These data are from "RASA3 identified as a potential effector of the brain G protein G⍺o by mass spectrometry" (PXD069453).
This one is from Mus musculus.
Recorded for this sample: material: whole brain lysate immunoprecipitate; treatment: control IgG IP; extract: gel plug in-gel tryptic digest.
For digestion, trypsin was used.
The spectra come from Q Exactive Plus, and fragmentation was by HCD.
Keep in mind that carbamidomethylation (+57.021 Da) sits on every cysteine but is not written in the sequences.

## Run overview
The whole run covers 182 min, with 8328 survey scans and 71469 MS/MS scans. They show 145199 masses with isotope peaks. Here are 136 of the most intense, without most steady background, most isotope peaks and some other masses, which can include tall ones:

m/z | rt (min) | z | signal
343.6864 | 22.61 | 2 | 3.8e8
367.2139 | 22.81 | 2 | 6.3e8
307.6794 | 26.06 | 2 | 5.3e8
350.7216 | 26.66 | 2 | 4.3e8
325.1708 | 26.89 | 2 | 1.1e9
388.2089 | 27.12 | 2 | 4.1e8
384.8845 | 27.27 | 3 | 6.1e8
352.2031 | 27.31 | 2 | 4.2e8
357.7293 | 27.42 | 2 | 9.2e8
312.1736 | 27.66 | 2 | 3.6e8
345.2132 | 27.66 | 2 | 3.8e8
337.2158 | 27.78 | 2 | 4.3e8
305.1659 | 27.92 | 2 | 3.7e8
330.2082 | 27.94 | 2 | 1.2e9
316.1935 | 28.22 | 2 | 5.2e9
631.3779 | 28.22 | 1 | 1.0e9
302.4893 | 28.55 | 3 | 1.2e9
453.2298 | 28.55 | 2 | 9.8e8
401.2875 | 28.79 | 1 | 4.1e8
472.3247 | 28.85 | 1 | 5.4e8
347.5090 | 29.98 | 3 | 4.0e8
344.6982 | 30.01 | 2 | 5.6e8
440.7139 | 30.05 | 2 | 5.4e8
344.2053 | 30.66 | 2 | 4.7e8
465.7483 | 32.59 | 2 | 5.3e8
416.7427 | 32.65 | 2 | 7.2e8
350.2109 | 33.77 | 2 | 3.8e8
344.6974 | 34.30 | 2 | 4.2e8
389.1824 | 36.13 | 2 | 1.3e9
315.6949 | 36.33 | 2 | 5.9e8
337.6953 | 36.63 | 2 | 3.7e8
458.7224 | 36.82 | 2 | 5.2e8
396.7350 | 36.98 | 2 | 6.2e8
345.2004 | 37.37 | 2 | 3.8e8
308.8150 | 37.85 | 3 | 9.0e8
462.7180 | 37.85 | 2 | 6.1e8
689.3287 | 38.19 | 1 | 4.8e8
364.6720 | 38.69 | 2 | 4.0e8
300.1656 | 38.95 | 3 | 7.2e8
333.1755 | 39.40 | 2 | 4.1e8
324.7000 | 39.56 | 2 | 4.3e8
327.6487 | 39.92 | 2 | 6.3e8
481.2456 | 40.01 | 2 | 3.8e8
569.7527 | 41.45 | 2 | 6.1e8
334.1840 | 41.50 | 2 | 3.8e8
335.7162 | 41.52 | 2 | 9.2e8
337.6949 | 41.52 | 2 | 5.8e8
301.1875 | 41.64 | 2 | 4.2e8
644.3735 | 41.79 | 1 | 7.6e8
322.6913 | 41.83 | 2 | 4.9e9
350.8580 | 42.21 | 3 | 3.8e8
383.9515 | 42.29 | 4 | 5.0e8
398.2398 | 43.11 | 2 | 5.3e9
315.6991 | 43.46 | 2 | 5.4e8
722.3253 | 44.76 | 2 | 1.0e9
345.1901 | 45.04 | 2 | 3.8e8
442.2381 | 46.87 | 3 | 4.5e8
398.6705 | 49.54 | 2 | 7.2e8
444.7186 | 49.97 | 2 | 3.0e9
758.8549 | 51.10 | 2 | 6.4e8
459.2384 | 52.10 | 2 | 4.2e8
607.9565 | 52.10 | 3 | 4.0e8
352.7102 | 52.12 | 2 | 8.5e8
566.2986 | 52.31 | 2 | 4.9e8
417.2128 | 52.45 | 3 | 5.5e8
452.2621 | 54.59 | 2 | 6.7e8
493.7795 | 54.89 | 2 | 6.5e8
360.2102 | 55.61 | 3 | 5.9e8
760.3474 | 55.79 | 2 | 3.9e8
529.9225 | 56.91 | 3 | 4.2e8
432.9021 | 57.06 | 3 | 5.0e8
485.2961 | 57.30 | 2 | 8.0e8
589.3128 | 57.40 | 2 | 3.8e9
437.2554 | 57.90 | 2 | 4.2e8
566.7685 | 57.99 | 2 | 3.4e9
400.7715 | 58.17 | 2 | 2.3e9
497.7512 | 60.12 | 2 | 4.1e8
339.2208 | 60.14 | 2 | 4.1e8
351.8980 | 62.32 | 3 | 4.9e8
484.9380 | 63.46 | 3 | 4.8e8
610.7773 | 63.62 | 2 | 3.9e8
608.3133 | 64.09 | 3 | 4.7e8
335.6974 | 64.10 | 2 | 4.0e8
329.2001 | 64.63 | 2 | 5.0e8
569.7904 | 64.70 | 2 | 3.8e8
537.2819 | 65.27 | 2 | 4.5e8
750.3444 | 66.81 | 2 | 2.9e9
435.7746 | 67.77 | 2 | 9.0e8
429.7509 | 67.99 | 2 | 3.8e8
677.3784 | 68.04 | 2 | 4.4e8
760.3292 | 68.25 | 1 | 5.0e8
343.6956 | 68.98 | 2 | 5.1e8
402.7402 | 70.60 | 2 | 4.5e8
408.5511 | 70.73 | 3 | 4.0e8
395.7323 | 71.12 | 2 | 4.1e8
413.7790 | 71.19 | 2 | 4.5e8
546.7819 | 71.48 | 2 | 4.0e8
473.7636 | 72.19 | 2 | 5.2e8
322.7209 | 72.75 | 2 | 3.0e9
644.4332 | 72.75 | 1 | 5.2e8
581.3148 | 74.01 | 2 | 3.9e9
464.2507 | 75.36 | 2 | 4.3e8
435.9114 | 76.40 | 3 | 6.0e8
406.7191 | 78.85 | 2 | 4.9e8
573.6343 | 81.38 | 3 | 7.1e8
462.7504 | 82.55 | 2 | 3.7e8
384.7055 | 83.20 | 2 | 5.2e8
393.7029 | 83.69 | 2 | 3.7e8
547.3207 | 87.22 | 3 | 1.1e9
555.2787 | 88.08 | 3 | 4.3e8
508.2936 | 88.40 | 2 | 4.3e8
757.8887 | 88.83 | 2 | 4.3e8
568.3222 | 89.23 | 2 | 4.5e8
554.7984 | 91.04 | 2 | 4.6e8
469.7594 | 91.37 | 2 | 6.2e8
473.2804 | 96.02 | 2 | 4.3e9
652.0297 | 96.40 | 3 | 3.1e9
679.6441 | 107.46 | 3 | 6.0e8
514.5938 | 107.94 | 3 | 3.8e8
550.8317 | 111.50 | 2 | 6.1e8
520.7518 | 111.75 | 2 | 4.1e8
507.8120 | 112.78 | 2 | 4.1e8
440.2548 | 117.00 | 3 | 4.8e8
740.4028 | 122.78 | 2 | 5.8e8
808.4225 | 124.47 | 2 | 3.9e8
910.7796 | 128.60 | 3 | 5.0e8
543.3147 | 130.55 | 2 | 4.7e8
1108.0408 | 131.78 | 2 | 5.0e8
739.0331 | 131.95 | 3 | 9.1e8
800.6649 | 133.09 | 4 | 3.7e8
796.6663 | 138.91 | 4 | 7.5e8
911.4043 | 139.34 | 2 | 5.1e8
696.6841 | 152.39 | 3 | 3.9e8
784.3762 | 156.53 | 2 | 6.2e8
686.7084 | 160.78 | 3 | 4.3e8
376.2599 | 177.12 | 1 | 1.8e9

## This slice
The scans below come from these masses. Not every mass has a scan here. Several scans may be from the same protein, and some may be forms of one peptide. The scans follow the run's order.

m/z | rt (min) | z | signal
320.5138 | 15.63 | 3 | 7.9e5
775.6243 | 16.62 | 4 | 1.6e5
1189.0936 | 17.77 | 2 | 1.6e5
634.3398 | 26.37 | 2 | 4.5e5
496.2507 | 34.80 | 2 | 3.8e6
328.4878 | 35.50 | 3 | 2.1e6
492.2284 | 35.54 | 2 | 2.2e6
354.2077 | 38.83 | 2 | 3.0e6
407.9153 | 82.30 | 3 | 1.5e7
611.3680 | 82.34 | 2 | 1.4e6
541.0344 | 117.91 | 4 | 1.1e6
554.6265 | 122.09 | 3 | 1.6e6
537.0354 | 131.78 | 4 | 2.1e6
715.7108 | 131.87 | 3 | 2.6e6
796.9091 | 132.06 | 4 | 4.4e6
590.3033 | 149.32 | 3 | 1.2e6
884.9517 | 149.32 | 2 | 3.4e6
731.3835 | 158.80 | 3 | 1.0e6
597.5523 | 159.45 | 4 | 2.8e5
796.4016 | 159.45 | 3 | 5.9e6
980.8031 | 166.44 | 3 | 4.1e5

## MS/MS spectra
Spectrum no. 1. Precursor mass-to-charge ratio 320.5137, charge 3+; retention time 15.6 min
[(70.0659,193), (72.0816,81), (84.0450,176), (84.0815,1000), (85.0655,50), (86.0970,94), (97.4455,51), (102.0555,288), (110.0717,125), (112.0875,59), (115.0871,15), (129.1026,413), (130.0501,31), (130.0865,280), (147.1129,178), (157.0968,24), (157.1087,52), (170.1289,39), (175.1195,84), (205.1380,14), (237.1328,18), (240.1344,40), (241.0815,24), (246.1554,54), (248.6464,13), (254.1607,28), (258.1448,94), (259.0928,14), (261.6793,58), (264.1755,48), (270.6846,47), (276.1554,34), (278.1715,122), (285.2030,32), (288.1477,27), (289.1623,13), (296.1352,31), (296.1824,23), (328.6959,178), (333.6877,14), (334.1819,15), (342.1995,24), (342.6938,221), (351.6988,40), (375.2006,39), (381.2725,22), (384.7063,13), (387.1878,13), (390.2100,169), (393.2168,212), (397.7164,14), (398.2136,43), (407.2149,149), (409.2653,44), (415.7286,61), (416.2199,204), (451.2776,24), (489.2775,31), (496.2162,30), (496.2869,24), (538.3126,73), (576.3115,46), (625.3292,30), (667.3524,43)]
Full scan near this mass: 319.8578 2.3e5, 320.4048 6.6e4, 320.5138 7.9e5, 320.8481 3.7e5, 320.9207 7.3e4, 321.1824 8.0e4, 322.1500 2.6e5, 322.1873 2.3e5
Ranked matches:
1. RRIEEEK	0.50
2. RRLEEEK	0.50
The I/L forms fit the peaks equally well.
Source protein: Nexilin (Nexn, Q7TPW1)
Identified fragments for the leading candidate: {"84.0815": "imm. K-NH3", "129.1026": "y1-H2O", "102.0555": "imm. E", "130.0865": "y1-NH3", "342.6938": "b5++", "147.1129": "y1", "84.0450": "imm. E-H2O", "407.2149": "b6++", "278.1715": "b4++", "258.1448": "y2-H2O", "86.0970": "imm. L/I", "538.3126": "b4-NH3", "112.0875": "imm. R-NH3", "157.1087": "b2++", "409.2653": "b3-NH3", "667.3524": "b5-NH3", "398.2136": "b6-H2O++", "276.1554": "y2", "296.1824": "b2-NH3", "334.1819": "b5-NH3++", "333.6877": "b5-H2O++", "205.1380": "b3-NH3++", "387.1878": "y3-H2O"}

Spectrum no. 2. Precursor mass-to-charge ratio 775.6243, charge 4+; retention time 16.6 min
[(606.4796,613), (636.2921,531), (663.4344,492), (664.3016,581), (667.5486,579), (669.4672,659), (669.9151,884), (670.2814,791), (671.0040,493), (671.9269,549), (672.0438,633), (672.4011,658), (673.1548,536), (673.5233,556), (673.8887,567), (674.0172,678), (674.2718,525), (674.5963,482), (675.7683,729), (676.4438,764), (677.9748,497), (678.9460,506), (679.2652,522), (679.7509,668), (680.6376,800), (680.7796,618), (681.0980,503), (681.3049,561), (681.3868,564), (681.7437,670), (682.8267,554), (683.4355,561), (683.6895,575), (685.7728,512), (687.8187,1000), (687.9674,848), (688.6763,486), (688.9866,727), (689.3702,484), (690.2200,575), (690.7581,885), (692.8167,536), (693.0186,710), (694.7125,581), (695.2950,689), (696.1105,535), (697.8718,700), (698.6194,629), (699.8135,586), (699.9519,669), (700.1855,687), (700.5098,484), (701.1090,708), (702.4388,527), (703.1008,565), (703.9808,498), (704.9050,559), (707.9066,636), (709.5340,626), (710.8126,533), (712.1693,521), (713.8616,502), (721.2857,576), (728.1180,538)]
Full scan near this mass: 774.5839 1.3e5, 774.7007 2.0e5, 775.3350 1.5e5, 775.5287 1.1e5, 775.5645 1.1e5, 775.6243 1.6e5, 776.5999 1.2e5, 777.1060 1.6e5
Ranked matches: not identified

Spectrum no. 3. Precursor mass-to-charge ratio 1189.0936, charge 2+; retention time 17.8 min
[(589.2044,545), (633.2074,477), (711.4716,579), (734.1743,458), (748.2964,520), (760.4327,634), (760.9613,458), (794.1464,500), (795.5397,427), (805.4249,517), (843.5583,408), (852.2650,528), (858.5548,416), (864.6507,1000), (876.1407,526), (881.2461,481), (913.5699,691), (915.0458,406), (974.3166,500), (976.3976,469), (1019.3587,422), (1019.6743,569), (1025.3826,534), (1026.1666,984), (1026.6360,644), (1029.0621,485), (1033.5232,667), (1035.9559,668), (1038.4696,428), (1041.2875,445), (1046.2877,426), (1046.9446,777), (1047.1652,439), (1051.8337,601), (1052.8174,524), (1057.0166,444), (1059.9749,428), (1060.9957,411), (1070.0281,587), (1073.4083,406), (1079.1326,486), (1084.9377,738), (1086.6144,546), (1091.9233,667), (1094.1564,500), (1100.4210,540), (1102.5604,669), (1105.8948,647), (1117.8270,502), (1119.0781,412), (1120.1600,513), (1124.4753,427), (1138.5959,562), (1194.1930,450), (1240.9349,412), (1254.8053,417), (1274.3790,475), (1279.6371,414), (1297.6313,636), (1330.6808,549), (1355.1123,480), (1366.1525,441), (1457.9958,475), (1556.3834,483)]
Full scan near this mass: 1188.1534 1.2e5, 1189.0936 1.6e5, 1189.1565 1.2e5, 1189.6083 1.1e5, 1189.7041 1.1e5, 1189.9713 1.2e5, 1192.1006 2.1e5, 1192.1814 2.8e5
Ranked matches: no confident match

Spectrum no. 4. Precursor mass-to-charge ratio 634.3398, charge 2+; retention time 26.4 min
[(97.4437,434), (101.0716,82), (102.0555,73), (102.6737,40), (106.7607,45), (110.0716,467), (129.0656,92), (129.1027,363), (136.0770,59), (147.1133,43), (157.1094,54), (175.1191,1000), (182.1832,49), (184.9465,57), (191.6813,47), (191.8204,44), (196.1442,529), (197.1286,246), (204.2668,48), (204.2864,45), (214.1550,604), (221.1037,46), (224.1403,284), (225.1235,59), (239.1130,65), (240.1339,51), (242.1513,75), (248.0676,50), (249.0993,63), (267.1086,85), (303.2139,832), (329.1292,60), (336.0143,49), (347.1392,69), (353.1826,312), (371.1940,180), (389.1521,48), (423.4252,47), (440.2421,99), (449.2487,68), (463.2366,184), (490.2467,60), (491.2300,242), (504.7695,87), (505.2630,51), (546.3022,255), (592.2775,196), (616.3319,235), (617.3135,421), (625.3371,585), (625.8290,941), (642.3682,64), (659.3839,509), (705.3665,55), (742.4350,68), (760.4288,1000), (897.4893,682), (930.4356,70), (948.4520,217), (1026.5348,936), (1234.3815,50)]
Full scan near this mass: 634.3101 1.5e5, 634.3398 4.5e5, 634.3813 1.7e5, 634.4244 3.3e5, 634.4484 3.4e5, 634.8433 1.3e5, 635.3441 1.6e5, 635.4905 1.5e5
Ranked matches:
1. QIEHTLNEKR	0.99
Source protein: cAMP-dependent protein kinase catalytic subunit beta (Prkacb, P68181) (or a close relative)
Identified fragments: {"175.1191": "y1", "760.4288": "y6", "625.8290": "parent-NH3++", "1026.5348": "y8", "303.2139": "y2", "897.4893": "y7", "214.1550": "a2", "625.3371": "parent-H2O++", "659.3839": "y5", "110.0716": "imm. H", "353.1826": "b3-H2O", "224.1403": "b2-H2O", "546.3022": "y4", "491.2300": "b4-NH3", "948.4520": "b8-NH3", "592.2775": "b5-NH3", "371.1940": "b3", "440.2421": "y7-H2O++", "504.7695": "y8-H2O++", "267.1086": "int(EH)", "101.0716": "a1", "242.1513": "b2", "102.0555": "imm. E", "449.2487": "y7++", "239.1130": "int(HT)", "249.0993": "int(EH-H2O)", "490.2467": "b4-H2O", "225.1235": "b2-NH3", "157.1094": "y1-H2O", "505.2630": "y8-NH3++", "221.1037": "int(HT-H2O)"}

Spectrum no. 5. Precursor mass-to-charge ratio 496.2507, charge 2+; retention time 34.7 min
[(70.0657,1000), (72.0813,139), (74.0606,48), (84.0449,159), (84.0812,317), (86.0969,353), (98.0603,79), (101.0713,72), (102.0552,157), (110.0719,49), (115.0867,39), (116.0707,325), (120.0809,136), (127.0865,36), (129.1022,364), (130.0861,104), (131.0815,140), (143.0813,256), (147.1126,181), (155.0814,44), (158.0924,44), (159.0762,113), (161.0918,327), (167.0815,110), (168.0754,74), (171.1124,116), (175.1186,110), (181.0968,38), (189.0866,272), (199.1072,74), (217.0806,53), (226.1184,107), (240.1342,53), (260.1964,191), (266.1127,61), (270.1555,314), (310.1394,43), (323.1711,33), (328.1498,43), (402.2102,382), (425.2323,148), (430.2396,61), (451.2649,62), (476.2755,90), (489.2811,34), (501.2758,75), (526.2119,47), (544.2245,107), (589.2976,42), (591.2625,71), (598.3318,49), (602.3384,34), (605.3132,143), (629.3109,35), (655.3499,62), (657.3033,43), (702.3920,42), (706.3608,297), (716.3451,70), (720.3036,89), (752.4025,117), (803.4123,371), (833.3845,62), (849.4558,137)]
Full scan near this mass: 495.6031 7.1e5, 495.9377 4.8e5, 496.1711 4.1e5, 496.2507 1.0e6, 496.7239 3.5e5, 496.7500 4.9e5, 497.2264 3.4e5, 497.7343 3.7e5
Ranked matches:
1. STPTESELK	0.99
Source protein: Trafficking protein particle complex subunit 2-like protein (Trappc2l, Q9JME7)
Identified fragments: {"70.0657": "imm. P", "402.2102": "y7++", "803.4123": "y7", "129.1022": "y1-H2O", "86.0969": "imm. L/I", "161.0918": "a2", "84.0812": "imm. K-NH3", "706.3608": "y6", "189.0866": "b2", "260.1964": "y2", "147.1126": "y1", "84.0449": "imm. E-H2O", "102.0552": "imm. E", "605.3132": "y5", "171.1124": "int(TP-CO)", "544.2245": "int(PTESE)", "130.0861": "y1-NH3", "476.2755": "y4", "199.1072": "int(TP)", "217.0806": "int(ES)", "74.0606": "imm. T", "310.1394": "int(PTE-H2O)", "657.3033": "int(PTESEL)", "328.1498": "int(PTE)", "181.0968": "int(TP-H2O)"}

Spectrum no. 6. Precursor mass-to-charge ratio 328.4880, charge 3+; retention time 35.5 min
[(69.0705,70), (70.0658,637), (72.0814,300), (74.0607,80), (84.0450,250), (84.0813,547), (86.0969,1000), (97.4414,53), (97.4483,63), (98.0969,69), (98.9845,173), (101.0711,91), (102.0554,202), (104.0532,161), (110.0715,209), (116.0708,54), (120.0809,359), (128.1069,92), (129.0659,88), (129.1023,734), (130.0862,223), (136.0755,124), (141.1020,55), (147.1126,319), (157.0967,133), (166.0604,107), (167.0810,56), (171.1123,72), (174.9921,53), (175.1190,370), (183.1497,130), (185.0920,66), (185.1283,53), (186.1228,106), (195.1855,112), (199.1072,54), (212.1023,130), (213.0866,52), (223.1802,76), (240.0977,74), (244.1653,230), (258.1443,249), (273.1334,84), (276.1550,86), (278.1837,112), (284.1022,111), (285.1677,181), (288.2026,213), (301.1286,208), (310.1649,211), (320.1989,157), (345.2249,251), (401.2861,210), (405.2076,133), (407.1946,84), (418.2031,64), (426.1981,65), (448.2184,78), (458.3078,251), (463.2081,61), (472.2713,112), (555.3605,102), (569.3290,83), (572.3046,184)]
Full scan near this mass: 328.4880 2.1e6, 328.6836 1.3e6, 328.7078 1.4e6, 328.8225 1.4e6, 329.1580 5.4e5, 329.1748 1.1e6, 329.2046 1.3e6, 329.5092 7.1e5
Ranked matches:
1. GKFDEMEK	0.98
Source protein: Nexilin (Nexn, Q7TPW1)
Identified fragments: {"129.1023": "y1-H2O", "84.0813": "imm. K-NH3", "120.0809": "imm. F", "147.1126": "y1", "84.0450": "imm. E-H2O", "258.1443": "y2-H2O", "130.0862": "y1-NH3", "102.0554": "imm. E", "104.0532": "imm. M", "186.1228": "b2", "276.1550": "y2", "407.1946": "y3", "74.0607": "y1++", "448.2184": "b4"}

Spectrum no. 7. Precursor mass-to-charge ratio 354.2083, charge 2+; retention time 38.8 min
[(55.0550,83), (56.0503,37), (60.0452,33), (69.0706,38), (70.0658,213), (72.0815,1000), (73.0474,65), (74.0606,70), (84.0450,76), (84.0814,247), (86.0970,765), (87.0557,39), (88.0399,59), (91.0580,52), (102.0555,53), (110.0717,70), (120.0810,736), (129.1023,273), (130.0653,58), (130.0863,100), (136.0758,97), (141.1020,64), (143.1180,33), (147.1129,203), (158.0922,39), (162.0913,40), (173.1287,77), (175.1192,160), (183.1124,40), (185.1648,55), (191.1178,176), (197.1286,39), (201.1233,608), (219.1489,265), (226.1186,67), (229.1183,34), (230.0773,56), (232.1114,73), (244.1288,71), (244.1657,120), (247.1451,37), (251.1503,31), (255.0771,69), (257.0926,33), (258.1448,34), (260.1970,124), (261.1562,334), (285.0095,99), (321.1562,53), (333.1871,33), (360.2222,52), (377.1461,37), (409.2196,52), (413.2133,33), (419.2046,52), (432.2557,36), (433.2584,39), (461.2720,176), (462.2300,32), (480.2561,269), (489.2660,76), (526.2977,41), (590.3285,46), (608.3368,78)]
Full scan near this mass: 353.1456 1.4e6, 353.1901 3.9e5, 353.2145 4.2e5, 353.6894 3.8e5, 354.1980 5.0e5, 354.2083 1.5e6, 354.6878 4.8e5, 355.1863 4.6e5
Ranked matches: none found

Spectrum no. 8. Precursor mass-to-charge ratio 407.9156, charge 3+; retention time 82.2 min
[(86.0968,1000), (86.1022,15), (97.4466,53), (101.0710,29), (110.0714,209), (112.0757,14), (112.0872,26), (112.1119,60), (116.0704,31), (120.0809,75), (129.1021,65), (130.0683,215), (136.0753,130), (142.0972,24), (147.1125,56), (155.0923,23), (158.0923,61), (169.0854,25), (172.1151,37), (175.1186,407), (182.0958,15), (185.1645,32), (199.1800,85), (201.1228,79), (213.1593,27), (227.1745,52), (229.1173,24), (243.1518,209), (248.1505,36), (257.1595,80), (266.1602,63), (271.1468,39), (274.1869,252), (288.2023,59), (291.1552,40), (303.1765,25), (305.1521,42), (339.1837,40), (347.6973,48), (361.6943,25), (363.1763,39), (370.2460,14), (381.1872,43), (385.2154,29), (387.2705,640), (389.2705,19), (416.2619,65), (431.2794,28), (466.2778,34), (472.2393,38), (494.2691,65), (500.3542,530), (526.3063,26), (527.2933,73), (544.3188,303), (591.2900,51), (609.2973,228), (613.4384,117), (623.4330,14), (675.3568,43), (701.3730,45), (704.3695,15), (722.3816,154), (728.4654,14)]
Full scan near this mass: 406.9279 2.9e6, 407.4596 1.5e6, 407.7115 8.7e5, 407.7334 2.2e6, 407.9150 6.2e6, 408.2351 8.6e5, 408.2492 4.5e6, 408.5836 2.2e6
Ranked matches:
1. HKDIDILIVR	0.99
Source protein: Isocitrate dehydrogenase [NAD] subunit gamma 1, mitochondrial (Idh3g, P70404)
Identified fragments: {"86.0968": "imm. L/I", "387.2705": "y3", "500.3542": "y4", "175.1186": "y1", "274.1869": "y2", "609.2973": "b5", "110.0714": "imm. H", "722.3816": "b6", "613.4384": "y5", "199.1800": "int(IL-CO)", "257.1595": "y2-NH3", "201.1228": "int(DI-CO)", "494.2691": "b4", "266.1602": "b2", "158.0923": "y1-NH3", "227.1745": "int(IL)", "591.2900": "b5-H2O", "381.1872": "b3", "305.1521": "b5++", "363.1763": "b3-H2O", "472.2393": "int(KDID)", "248.1505": "b2-H2O", "466.2778": "a4", "185.1645": "int(IV-CO)", "213.1593": "int(IV)", "112.0872": "imm. R-NH3", "361.6943": "b6++", "229.1173": "int(DI)", "704.3695": "b6-H2O", "370.2460": "y3-NH3", "728.4654": "y6"}

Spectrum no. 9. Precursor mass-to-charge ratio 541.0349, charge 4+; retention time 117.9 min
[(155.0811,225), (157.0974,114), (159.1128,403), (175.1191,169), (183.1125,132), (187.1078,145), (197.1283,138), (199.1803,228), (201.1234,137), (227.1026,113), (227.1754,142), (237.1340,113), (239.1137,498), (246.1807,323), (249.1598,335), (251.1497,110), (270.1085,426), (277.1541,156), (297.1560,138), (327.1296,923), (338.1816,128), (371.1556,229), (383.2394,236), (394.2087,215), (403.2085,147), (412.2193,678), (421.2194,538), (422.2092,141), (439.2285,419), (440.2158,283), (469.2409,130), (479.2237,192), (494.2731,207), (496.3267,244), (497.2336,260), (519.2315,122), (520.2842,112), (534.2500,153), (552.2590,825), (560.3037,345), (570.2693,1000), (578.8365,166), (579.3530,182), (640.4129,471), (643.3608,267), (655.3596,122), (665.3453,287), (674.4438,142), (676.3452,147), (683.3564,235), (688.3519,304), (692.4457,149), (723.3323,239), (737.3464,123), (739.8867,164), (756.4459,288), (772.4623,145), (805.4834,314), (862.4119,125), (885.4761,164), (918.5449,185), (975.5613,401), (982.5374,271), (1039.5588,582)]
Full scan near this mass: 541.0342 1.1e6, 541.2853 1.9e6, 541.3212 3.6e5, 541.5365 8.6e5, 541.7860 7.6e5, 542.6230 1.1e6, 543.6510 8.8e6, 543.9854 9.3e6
Ranked matches:
1. HTVTMIPGDGIGPELM[+15.9949]LHVK	0.99
Source protein: Isocitrate dehydrogenase [NAD] subunit gamma 1, mitochondrial (Idh3g, P70404)
Identified fragments: {"570.2693": "b5", "327.1296": "int(PGDG)", "552.2590": "b5-H2O", "1039.5588": "y9", "421.2194": "b4-H2O", "239.1137": "b2", "270.1085": "int(PGD)", "439.2285": "b4", "975.5613": "y9-CH4SO", "246.1807": "y2", "756.4459": "y6", "665.3453": "b6-H2O", "440.2158": "int(PGDGI)", "982.5374": "y8", "643.3608": "y5", "497.2336": "int(PGDGIG)", "496.3267": "y4", "383.2394": "y3", "683.3564": "b6", "918.5449": "y8-CH4SO", "739.8867": "y14++", "692.4457": "y6-CH4SO", "338.1816": "b3", "655.3596": "a6", "520.2842": "y9++"}

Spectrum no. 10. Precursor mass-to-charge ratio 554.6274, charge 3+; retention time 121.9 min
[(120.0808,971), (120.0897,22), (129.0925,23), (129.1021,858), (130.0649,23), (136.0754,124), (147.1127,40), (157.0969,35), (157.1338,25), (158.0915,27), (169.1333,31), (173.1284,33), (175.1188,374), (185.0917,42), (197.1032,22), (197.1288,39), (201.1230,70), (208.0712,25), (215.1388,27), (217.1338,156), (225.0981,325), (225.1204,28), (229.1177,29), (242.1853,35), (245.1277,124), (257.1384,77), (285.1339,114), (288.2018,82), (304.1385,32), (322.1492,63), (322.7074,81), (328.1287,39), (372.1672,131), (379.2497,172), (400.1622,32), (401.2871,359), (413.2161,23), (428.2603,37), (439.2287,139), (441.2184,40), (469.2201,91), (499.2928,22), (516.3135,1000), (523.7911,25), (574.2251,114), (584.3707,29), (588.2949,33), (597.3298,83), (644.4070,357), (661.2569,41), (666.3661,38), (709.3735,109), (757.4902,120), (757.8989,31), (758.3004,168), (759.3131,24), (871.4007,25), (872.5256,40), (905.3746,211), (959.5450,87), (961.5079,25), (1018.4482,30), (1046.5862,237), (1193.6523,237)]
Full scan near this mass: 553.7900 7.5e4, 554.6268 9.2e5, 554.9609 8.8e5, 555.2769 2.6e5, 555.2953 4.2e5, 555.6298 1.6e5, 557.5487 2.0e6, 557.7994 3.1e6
Ranked matches:
1. FPSHFSSDLKDLLR	0.99
Source protein: cAMP-dependent protein kinase catalytic subunit beta (Prkacb, P68181) (or a close relative)
Identified fragments: {"516.3135": "y4", "120.0808": "imm. F", "175.1188": "y1", "401.2871": "y3", "644.4070": "y5", "225.0981": "int(SH)", "1046.5862": "y9", "1193.6523": "y10", "905.3746": "b8", "379.2497": "y6++", "217.1338": "a2", "372.1672": "int(SHF)", "245.1277": "b2", "757.4902": "y6", "285.1339": "int(HF)", "709.3735": "y12++", "469.2201": "b4", "959.5450": "y8", "597.3298": "y10++", "288.2018": "y2", "322.7074": "y5++", "257.1384": "int(HF-CO)", "201.1230": "int(DL-CO)", "322.1492": "int(PSH)", "185.0917": "int(PS)", "872.5256": "y7", "242.1853": "int(LK)", "157.0969": "int(PS-CO)", "304.1385": "int(PSH-H2O)", "757.8989": "y13++", "1018.4482": "b9", "229.1177": "int(DL)", "158.0915": "y1-NH3", "523.7911": "y9++", "499.2928": "y4-NH3", "197.1032": "int(SH-CO)"}

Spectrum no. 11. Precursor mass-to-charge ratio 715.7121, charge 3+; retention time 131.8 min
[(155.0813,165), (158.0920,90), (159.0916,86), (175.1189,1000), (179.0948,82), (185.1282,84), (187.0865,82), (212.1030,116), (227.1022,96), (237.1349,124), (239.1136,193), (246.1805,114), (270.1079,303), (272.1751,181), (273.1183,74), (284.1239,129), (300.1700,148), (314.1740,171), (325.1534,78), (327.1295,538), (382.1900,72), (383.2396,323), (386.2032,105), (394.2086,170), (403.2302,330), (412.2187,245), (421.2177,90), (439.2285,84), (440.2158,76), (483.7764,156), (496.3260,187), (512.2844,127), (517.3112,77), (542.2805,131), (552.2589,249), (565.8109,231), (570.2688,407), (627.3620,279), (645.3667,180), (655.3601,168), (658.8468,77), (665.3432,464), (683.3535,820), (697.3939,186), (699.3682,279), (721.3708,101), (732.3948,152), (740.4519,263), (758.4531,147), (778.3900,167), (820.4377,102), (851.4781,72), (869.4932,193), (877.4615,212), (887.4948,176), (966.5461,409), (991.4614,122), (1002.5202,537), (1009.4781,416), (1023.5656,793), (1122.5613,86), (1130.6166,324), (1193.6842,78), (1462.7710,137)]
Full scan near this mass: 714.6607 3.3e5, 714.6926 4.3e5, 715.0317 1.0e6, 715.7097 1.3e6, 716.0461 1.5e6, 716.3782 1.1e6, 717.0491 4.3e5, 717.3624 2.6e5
Against scan 9, this peptide measures about 16.00 Da lighter. Shared peaks include that scan's b2, b4, b5, b6, y2, y3 and y4. Moved by the same mass, divided by the ion's charge: that scan's y5 to 627.3620, y6 to 740.4519, y8 to 966.5461, y9 to 1023.5656, y9++ to 512.2844.
Ranked matches:
1. HTVTMIPGDGIGPELMLHVK	0.99
Source protein: Isocitrate dehydrogenase [NAD] subunit gamma 1, mitochondrial (Idh3g, P70404)
Identified fragments: {"683.3535": "b6", "1023.5656": "y9", "327.1295": "int(PGDG)", "665.3432": "b6-H2O", "1009.4781": "b10", "966.5461": "y8", "570.2688": "b5", "383.2396": "y3", "270.1079": "int(PGD)", "627.3620": "y5", "740.4519": "y6", "552.2589": "b5-H2O", "239.1136": "b2", "869.4932": "y7", "496.3260": "y4", "655.3601": "a6", "155.0813": "int(PG)", "483.7764": "y8++", "1462.7710": "y14", "284.1239": "int(GPE)", "512.2844": "y9++", "237.1349": "int(HV)", "991.4614": "b10-H2O", "246.1805": "y2", "721.3708": "int(PELMLH)", "227.1022": "int(PE)", "421.2177": "b4-H2O", "1122.5613": "b11", "439.2285": "b4", "1193.6842": "y11", "440.2158": "int(PGDGI)", "851.4781": "y7-H2O", "382.1900": "int(MLH)"}

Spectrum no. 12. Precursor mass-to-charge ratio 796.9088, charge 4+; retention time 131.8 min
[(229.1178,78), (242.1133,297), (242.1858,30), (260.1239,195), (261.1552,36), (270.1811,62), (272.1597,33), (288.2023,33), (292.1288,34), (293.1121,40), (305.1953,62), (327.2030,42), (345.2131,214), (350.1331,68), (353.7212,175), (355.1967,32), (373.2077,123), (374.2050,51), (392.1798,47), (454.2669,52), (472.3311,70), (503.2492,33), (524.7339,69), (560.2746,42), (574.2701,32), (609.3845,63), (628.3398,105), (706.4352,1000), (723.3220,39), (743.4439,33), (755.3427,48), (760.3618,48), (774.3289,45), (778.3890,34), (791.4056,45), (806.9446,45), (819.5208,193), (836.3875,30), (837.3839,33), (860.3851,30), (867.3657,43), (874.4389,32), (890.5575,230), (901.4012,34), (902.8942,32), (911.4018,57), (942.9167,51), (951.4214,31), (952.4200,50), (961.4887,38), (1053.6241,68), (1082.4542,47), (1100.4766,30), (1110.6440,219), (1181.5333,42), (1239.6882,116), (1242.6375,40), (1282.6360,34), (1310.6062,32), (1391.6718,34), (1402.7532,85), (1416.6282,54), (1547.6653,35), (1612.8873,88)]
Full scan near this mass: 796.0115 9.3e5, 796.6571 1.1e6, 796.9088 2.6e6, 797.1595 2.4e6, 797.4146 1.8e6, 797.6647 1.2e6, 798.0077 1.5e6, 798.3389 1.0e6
Ranked matches: unassigned

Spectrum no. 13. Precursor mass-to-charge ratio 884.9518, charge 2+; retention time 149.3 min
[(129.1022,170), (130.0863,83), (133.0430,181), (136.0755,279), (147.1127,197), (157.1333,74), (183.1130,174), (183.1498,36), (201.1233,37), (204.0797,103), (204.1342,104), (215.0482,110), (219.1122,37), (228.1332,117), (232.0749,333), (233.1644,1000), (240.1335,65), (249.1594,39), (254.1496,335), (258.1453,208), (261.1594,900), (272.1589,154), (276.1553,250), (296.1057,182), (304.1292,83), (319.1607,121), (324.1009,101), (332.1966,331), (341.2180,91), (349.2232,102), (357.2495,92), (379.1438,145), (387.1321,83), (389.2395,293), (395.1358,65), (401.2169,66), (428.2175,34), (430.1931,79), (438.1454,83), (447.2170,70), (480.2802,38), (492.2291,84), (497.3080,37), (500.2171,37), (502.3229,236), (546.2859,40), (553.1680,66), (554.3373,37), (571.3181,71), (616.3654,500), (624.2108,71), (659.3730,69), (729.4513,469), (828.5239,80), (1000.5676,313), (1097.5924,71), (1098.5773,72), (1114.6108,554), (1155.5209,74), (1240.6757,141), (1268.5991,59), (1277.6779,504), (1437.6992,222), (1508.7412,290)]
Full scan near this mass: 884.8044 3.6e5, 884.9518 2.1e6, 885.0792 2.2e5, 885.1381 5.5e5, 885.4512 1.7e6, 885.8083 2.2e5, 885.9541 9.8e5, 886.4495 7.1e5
Ranked matches:
1. LFACYNDGVINLLEK	0.99
Source protein: Clathrin coat assembly protein AP180 (Snap91, Q61548)
Identified fragments: {"233.1644": "a2", "261.1594": "b2", "1114.6108": "y10", "1277.6779": "y11", "616.3654": "y5", "729.4513": "y6", "232.0749": "int(AC)", "332.1966": "b3", "1000.5676": "y9", "389.2395": "y3", "1508.7412": "y13", "136.0755": "imm. Y", "276.1553": "y2", "502.3229": "y4", "1437.6992": "y12", "258.1453": "y2-H2O", "147.1127": "y1", "296.1057": "int(CY-CO)", "133.0430": "imm. C(cam)", "129.1022": "y1-H2O", "379.1438": "int(FAC)", "228.1332": "int(IN)", "204.0797": "int(AC-CO)", "324.1009": "int(CY)", "341.2180": "int(INL)", "492.2291": "b4", "130.0863": "y1-NH3", "438.1454": "int(CYN)", "828.5239": "y7", "1097.5924": "y10-NH3", "553.1680": "int(CYND)", "395.1358": "int(ACY)", "219.1122": "int(FA)"}

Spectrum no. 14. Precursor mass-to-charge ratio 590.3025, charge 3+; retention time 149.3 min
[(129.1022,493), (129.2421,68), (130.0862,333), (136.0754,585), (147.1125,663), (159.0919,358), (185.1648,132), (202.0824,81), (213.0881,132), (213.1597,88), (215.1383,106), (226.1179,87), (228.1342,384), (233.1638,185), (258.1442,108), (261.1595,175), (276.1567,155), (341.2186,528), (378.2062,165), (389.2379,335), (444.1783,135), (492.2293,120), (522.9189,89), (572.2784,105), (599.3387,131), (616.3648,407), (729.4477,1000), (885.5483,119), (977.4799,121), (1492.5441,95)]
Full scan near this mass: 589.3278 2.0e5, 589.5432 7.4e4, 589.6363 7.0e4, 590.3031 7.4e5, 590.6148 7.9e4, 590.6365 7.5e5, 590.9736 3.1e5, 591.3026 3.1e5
Same neutral mass as scan 13, at another charge and at about the same time. Recurring here: that scan's b2, b4, y1, y2, y3, y5 and y6.
Ranked matches:
1. LFACYNDGVINLLEK	0.99
Source protein: Clathrin coat assembly protein AP180 (Snap91, Q61548)
Identified fragments: {"729.4477": "y6", "147.1125": "y1", "136.0754": "imm. Y", "341.2186": "int(INL)", "129.1022": "y1-H2O", "616.3648": "y5", "228.1342": "int(IN)", "389.2379": "y3", "130.0862": "y1-NH3", "233.1638": "a2", "261.1595": "b2", "276.1567": "y2", "185.1648": "int(VI-CO)", "599.3387": "y5-NH3", "492.2293": "b4", "885.5483": "y8", "258.1442": "y2-H2O", "213.1597": "int(VI)"}

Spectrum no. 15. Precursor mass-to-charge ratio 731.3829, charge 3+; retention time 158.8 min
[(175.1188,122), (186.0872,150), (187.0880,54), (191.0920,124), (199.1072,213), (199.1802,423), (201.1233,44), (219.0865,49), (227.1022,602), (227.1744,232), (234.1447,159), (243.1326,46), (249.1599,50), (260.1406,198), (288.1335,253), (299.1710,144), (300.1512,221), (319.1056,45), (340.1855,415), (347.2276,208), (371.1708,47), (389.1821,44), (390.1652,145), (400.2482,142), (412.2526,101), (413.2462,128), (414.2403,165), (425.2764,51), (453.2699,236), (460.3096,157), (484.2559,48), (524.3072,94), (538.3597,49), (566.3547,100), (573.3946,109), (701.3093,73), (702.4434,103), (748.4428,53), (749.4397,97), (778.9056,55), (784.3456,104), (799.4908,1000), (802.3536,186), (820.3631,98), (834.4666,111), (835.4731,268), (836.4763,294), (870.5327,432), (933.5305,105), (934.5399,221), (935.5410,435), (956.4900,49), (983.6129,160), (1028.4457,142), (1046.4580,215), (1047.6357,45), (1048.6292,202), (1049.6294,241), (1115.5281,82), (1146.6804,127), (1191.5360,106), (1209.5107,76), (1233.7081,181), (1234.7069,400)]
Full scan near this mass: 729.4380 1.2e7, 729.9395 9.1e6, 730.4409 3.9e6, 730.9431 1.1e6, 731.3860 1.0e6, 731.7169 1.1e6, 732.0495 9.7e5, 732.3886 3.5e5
Ranked matches:
1. TWTLCGTPEYLAPEIILSK	0.99
Source protein: cAMP-dependent protein kinase catalytic subunit beta (Prkacb, P68181) (or a close relative)
Identified fragments: {"799.4908": "y7", "870.5327": "y8", "340.1855": "int(PEI)", "288.1335": "b2", "453.2699": "int(PEII)", "1046.4580": "b9", "347.2276": "y3", "260.1406": "a2", "802.3536": "b7-H2O", "983.6129": "y9", "234.1447": "y2", "460.3096": "y4", "390.1652": "int(PEY)", "400.2482": "y7++", "1028.4457": "b9-H2O", "1146.6804": "y10", "573.3946": "y5", "702.4434": "y6", "566.3547": "int(PEIIL)", "820.3631": "b7", "1209.5107": "b10", "701.3093": "b6-H2O", "484.2559": "b4-H2O", "371.1708": "b3-H2O", "319.1056": "int(CGT)", "389.1821": "b3"}

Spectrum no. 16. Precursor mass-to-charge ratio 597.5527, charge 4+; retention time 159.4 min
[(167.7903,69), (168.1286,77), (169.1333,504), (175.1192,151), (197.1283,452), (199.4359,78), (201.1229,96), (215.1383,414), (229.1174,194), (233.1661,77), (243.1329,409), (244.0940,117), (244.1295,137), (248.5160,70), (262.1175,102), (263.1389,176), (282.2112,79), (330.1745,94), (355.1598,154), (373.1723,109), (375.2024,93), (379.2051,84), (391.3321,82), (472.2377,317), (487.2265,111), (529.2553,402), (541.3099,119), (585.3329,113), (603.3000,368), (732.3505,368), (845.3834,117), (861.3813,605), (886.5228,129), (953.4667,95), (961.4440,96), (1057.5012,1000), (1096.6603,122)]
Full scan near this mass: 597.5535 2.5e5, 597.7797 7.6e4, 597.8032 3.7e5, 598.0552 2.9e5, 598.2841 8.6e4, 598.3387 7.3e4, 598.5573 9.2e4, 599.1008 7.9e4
Ranked matches:
1. SGVEVLFNELEIPVEEHSFGR	0.99
Source protein: Unconventional myosin-Ib (Myo1b, P46735)
Identified fragments: {"1057.5012": "y9", "861.3813": "y7", "169.1333": "int(PV-CO)", "197.1283": "int(PV)", "215.1383": "int(EL-CO)", "243.1329": "int(EL)", "529.2553": "y9++", "603.3000": "y5", "732.3505": "y6", "472.2377": "b5", "229.1174": "int(VE)", "355.1598": "b4-H2O", "175.1192": "y1", "244.1295": "b3", "244.0940": "int(NE)", "585.3329": "b6", "373.1723": "b4", "262.1175": "int(FN)", "201.1229": "int(VE-CO)", "375.2024": "int(LFN)", "379.2051": "y3"}

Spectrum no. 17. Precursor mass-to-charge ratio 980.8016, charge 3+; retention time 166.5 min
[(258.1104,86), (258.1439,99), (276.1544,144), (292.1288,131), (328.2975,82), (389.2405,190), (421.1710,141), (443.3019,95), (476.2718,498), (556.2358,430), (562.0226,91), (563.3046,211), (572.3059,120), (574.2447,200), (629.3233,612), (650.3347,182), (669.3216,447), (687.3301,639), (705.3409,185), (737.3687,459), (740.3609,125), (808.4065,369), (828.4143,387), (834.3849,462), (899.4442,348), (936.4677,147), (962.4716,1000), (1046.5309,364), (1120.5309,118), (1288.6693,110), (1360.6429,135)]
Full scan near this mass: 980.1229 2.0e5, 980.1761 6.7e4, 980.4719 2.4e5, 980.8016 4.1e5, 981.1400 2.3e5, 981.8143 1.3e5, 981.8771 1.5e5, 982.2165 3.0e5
Ranked matches:
1. GGN[+0.9840]GFVGGLCQVAAAYQELFAAQGPAGAEK isolated at M+1	0.80
Source protein: Vacuolar protein sorting-associated protein 51 homolog (Vps51, Q3UVL4), if the peptide is right
Identified fragments: {"629.3233": "y7", "828.4143": "y9", "1046.5309": "y11", "899.4442": "y10", "276.1544": "y2", "421.1710": "int(YQE)", "1360.6429": "b15", "740.3609": "y8-NH3", "572.3059": "y6", "1288.6693": "y13", "258.1439": "y2-H2O", "258.1104": "int(GAE)"}

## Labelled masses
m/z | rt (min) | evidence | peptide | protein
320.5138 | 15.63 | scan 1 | RRIEEEK (I or L uncertain) | Nexn
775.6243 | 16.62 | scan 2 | no label | -
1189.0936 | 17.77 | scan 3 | no label | -
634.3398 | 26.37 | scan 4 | QIEHTLNEKR | Prkacb (or a close relative)
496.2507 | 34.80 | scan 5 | STPTESELK | Trappc2l
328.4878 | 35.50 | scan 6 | GKFDEMEK | Nexn
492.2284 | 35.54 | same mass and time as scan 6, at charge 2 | GKFDEMEK | Nexn
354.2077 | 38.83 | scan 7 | no label | -
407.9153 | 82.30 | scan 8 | HKDIDILIVR | Idh3g
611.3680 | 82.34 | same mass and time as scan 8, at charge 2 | HKDIDILIVR | Idh3g
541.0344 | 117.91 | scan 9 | HTVTMIPGDGIGPELM[+15.9949]LHVK | Idh3g
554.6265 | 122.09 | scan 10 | FPSHFSSDLKDLLR | Prkacb (or a close relative)
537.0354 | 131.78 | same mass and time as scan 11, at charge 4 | HTVTMIPGDGIGPELMLHVK | Idh3g
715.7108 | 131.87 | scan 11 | HTVTMIPGDGIGPELMLHVK | Idh3g
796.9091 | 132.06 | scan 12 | no label | -
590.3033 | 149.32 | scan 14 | LFACYNDGVINLLEK | Snap91
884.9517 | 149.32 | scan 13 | LFACYNDGVINLLEK | Snap91
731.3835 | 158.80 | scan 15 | TWTLCGTPEYLAPEIILSK | Prkacb (or a close relative)
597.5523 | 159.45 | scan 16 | SGVEVLFNELEIPVEEHSFGR | Myo1b
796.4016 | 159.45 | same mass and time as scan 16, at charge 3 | SGVEVLFNELEIPVEEHSFGR | Myo1b
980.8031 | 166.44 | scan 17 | GGN[+0.9840]GFVGGLCQVAAAYQELFAAQGPAGAEK isolated at M+1 (uncertain) | Vps51, if the peptide is right

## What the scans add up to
- Scans 1 and 6: 2 peptides of Nexilin (Nexn, Q7TPW1). These scans cover residues 40-47 and 266-272 of its 607 residues.
- Scans 4, 10 and 15: 3 peptides of cAMP-dependent protein kinase catalytic subunit beta (Prkacb, P68181). These scans cover residues 85-94, 196-214 and 258-271 of its 351 residues. Each could also come from a close relative.
- Scans 8, 9 and 11: 2 peptides of Isocitrate dehydrogenase [NAD] subunit gamma 1, mitochondrial (Idh3g, P70404). These scans cover residues 55-74 and 158-167 of its 393 residues.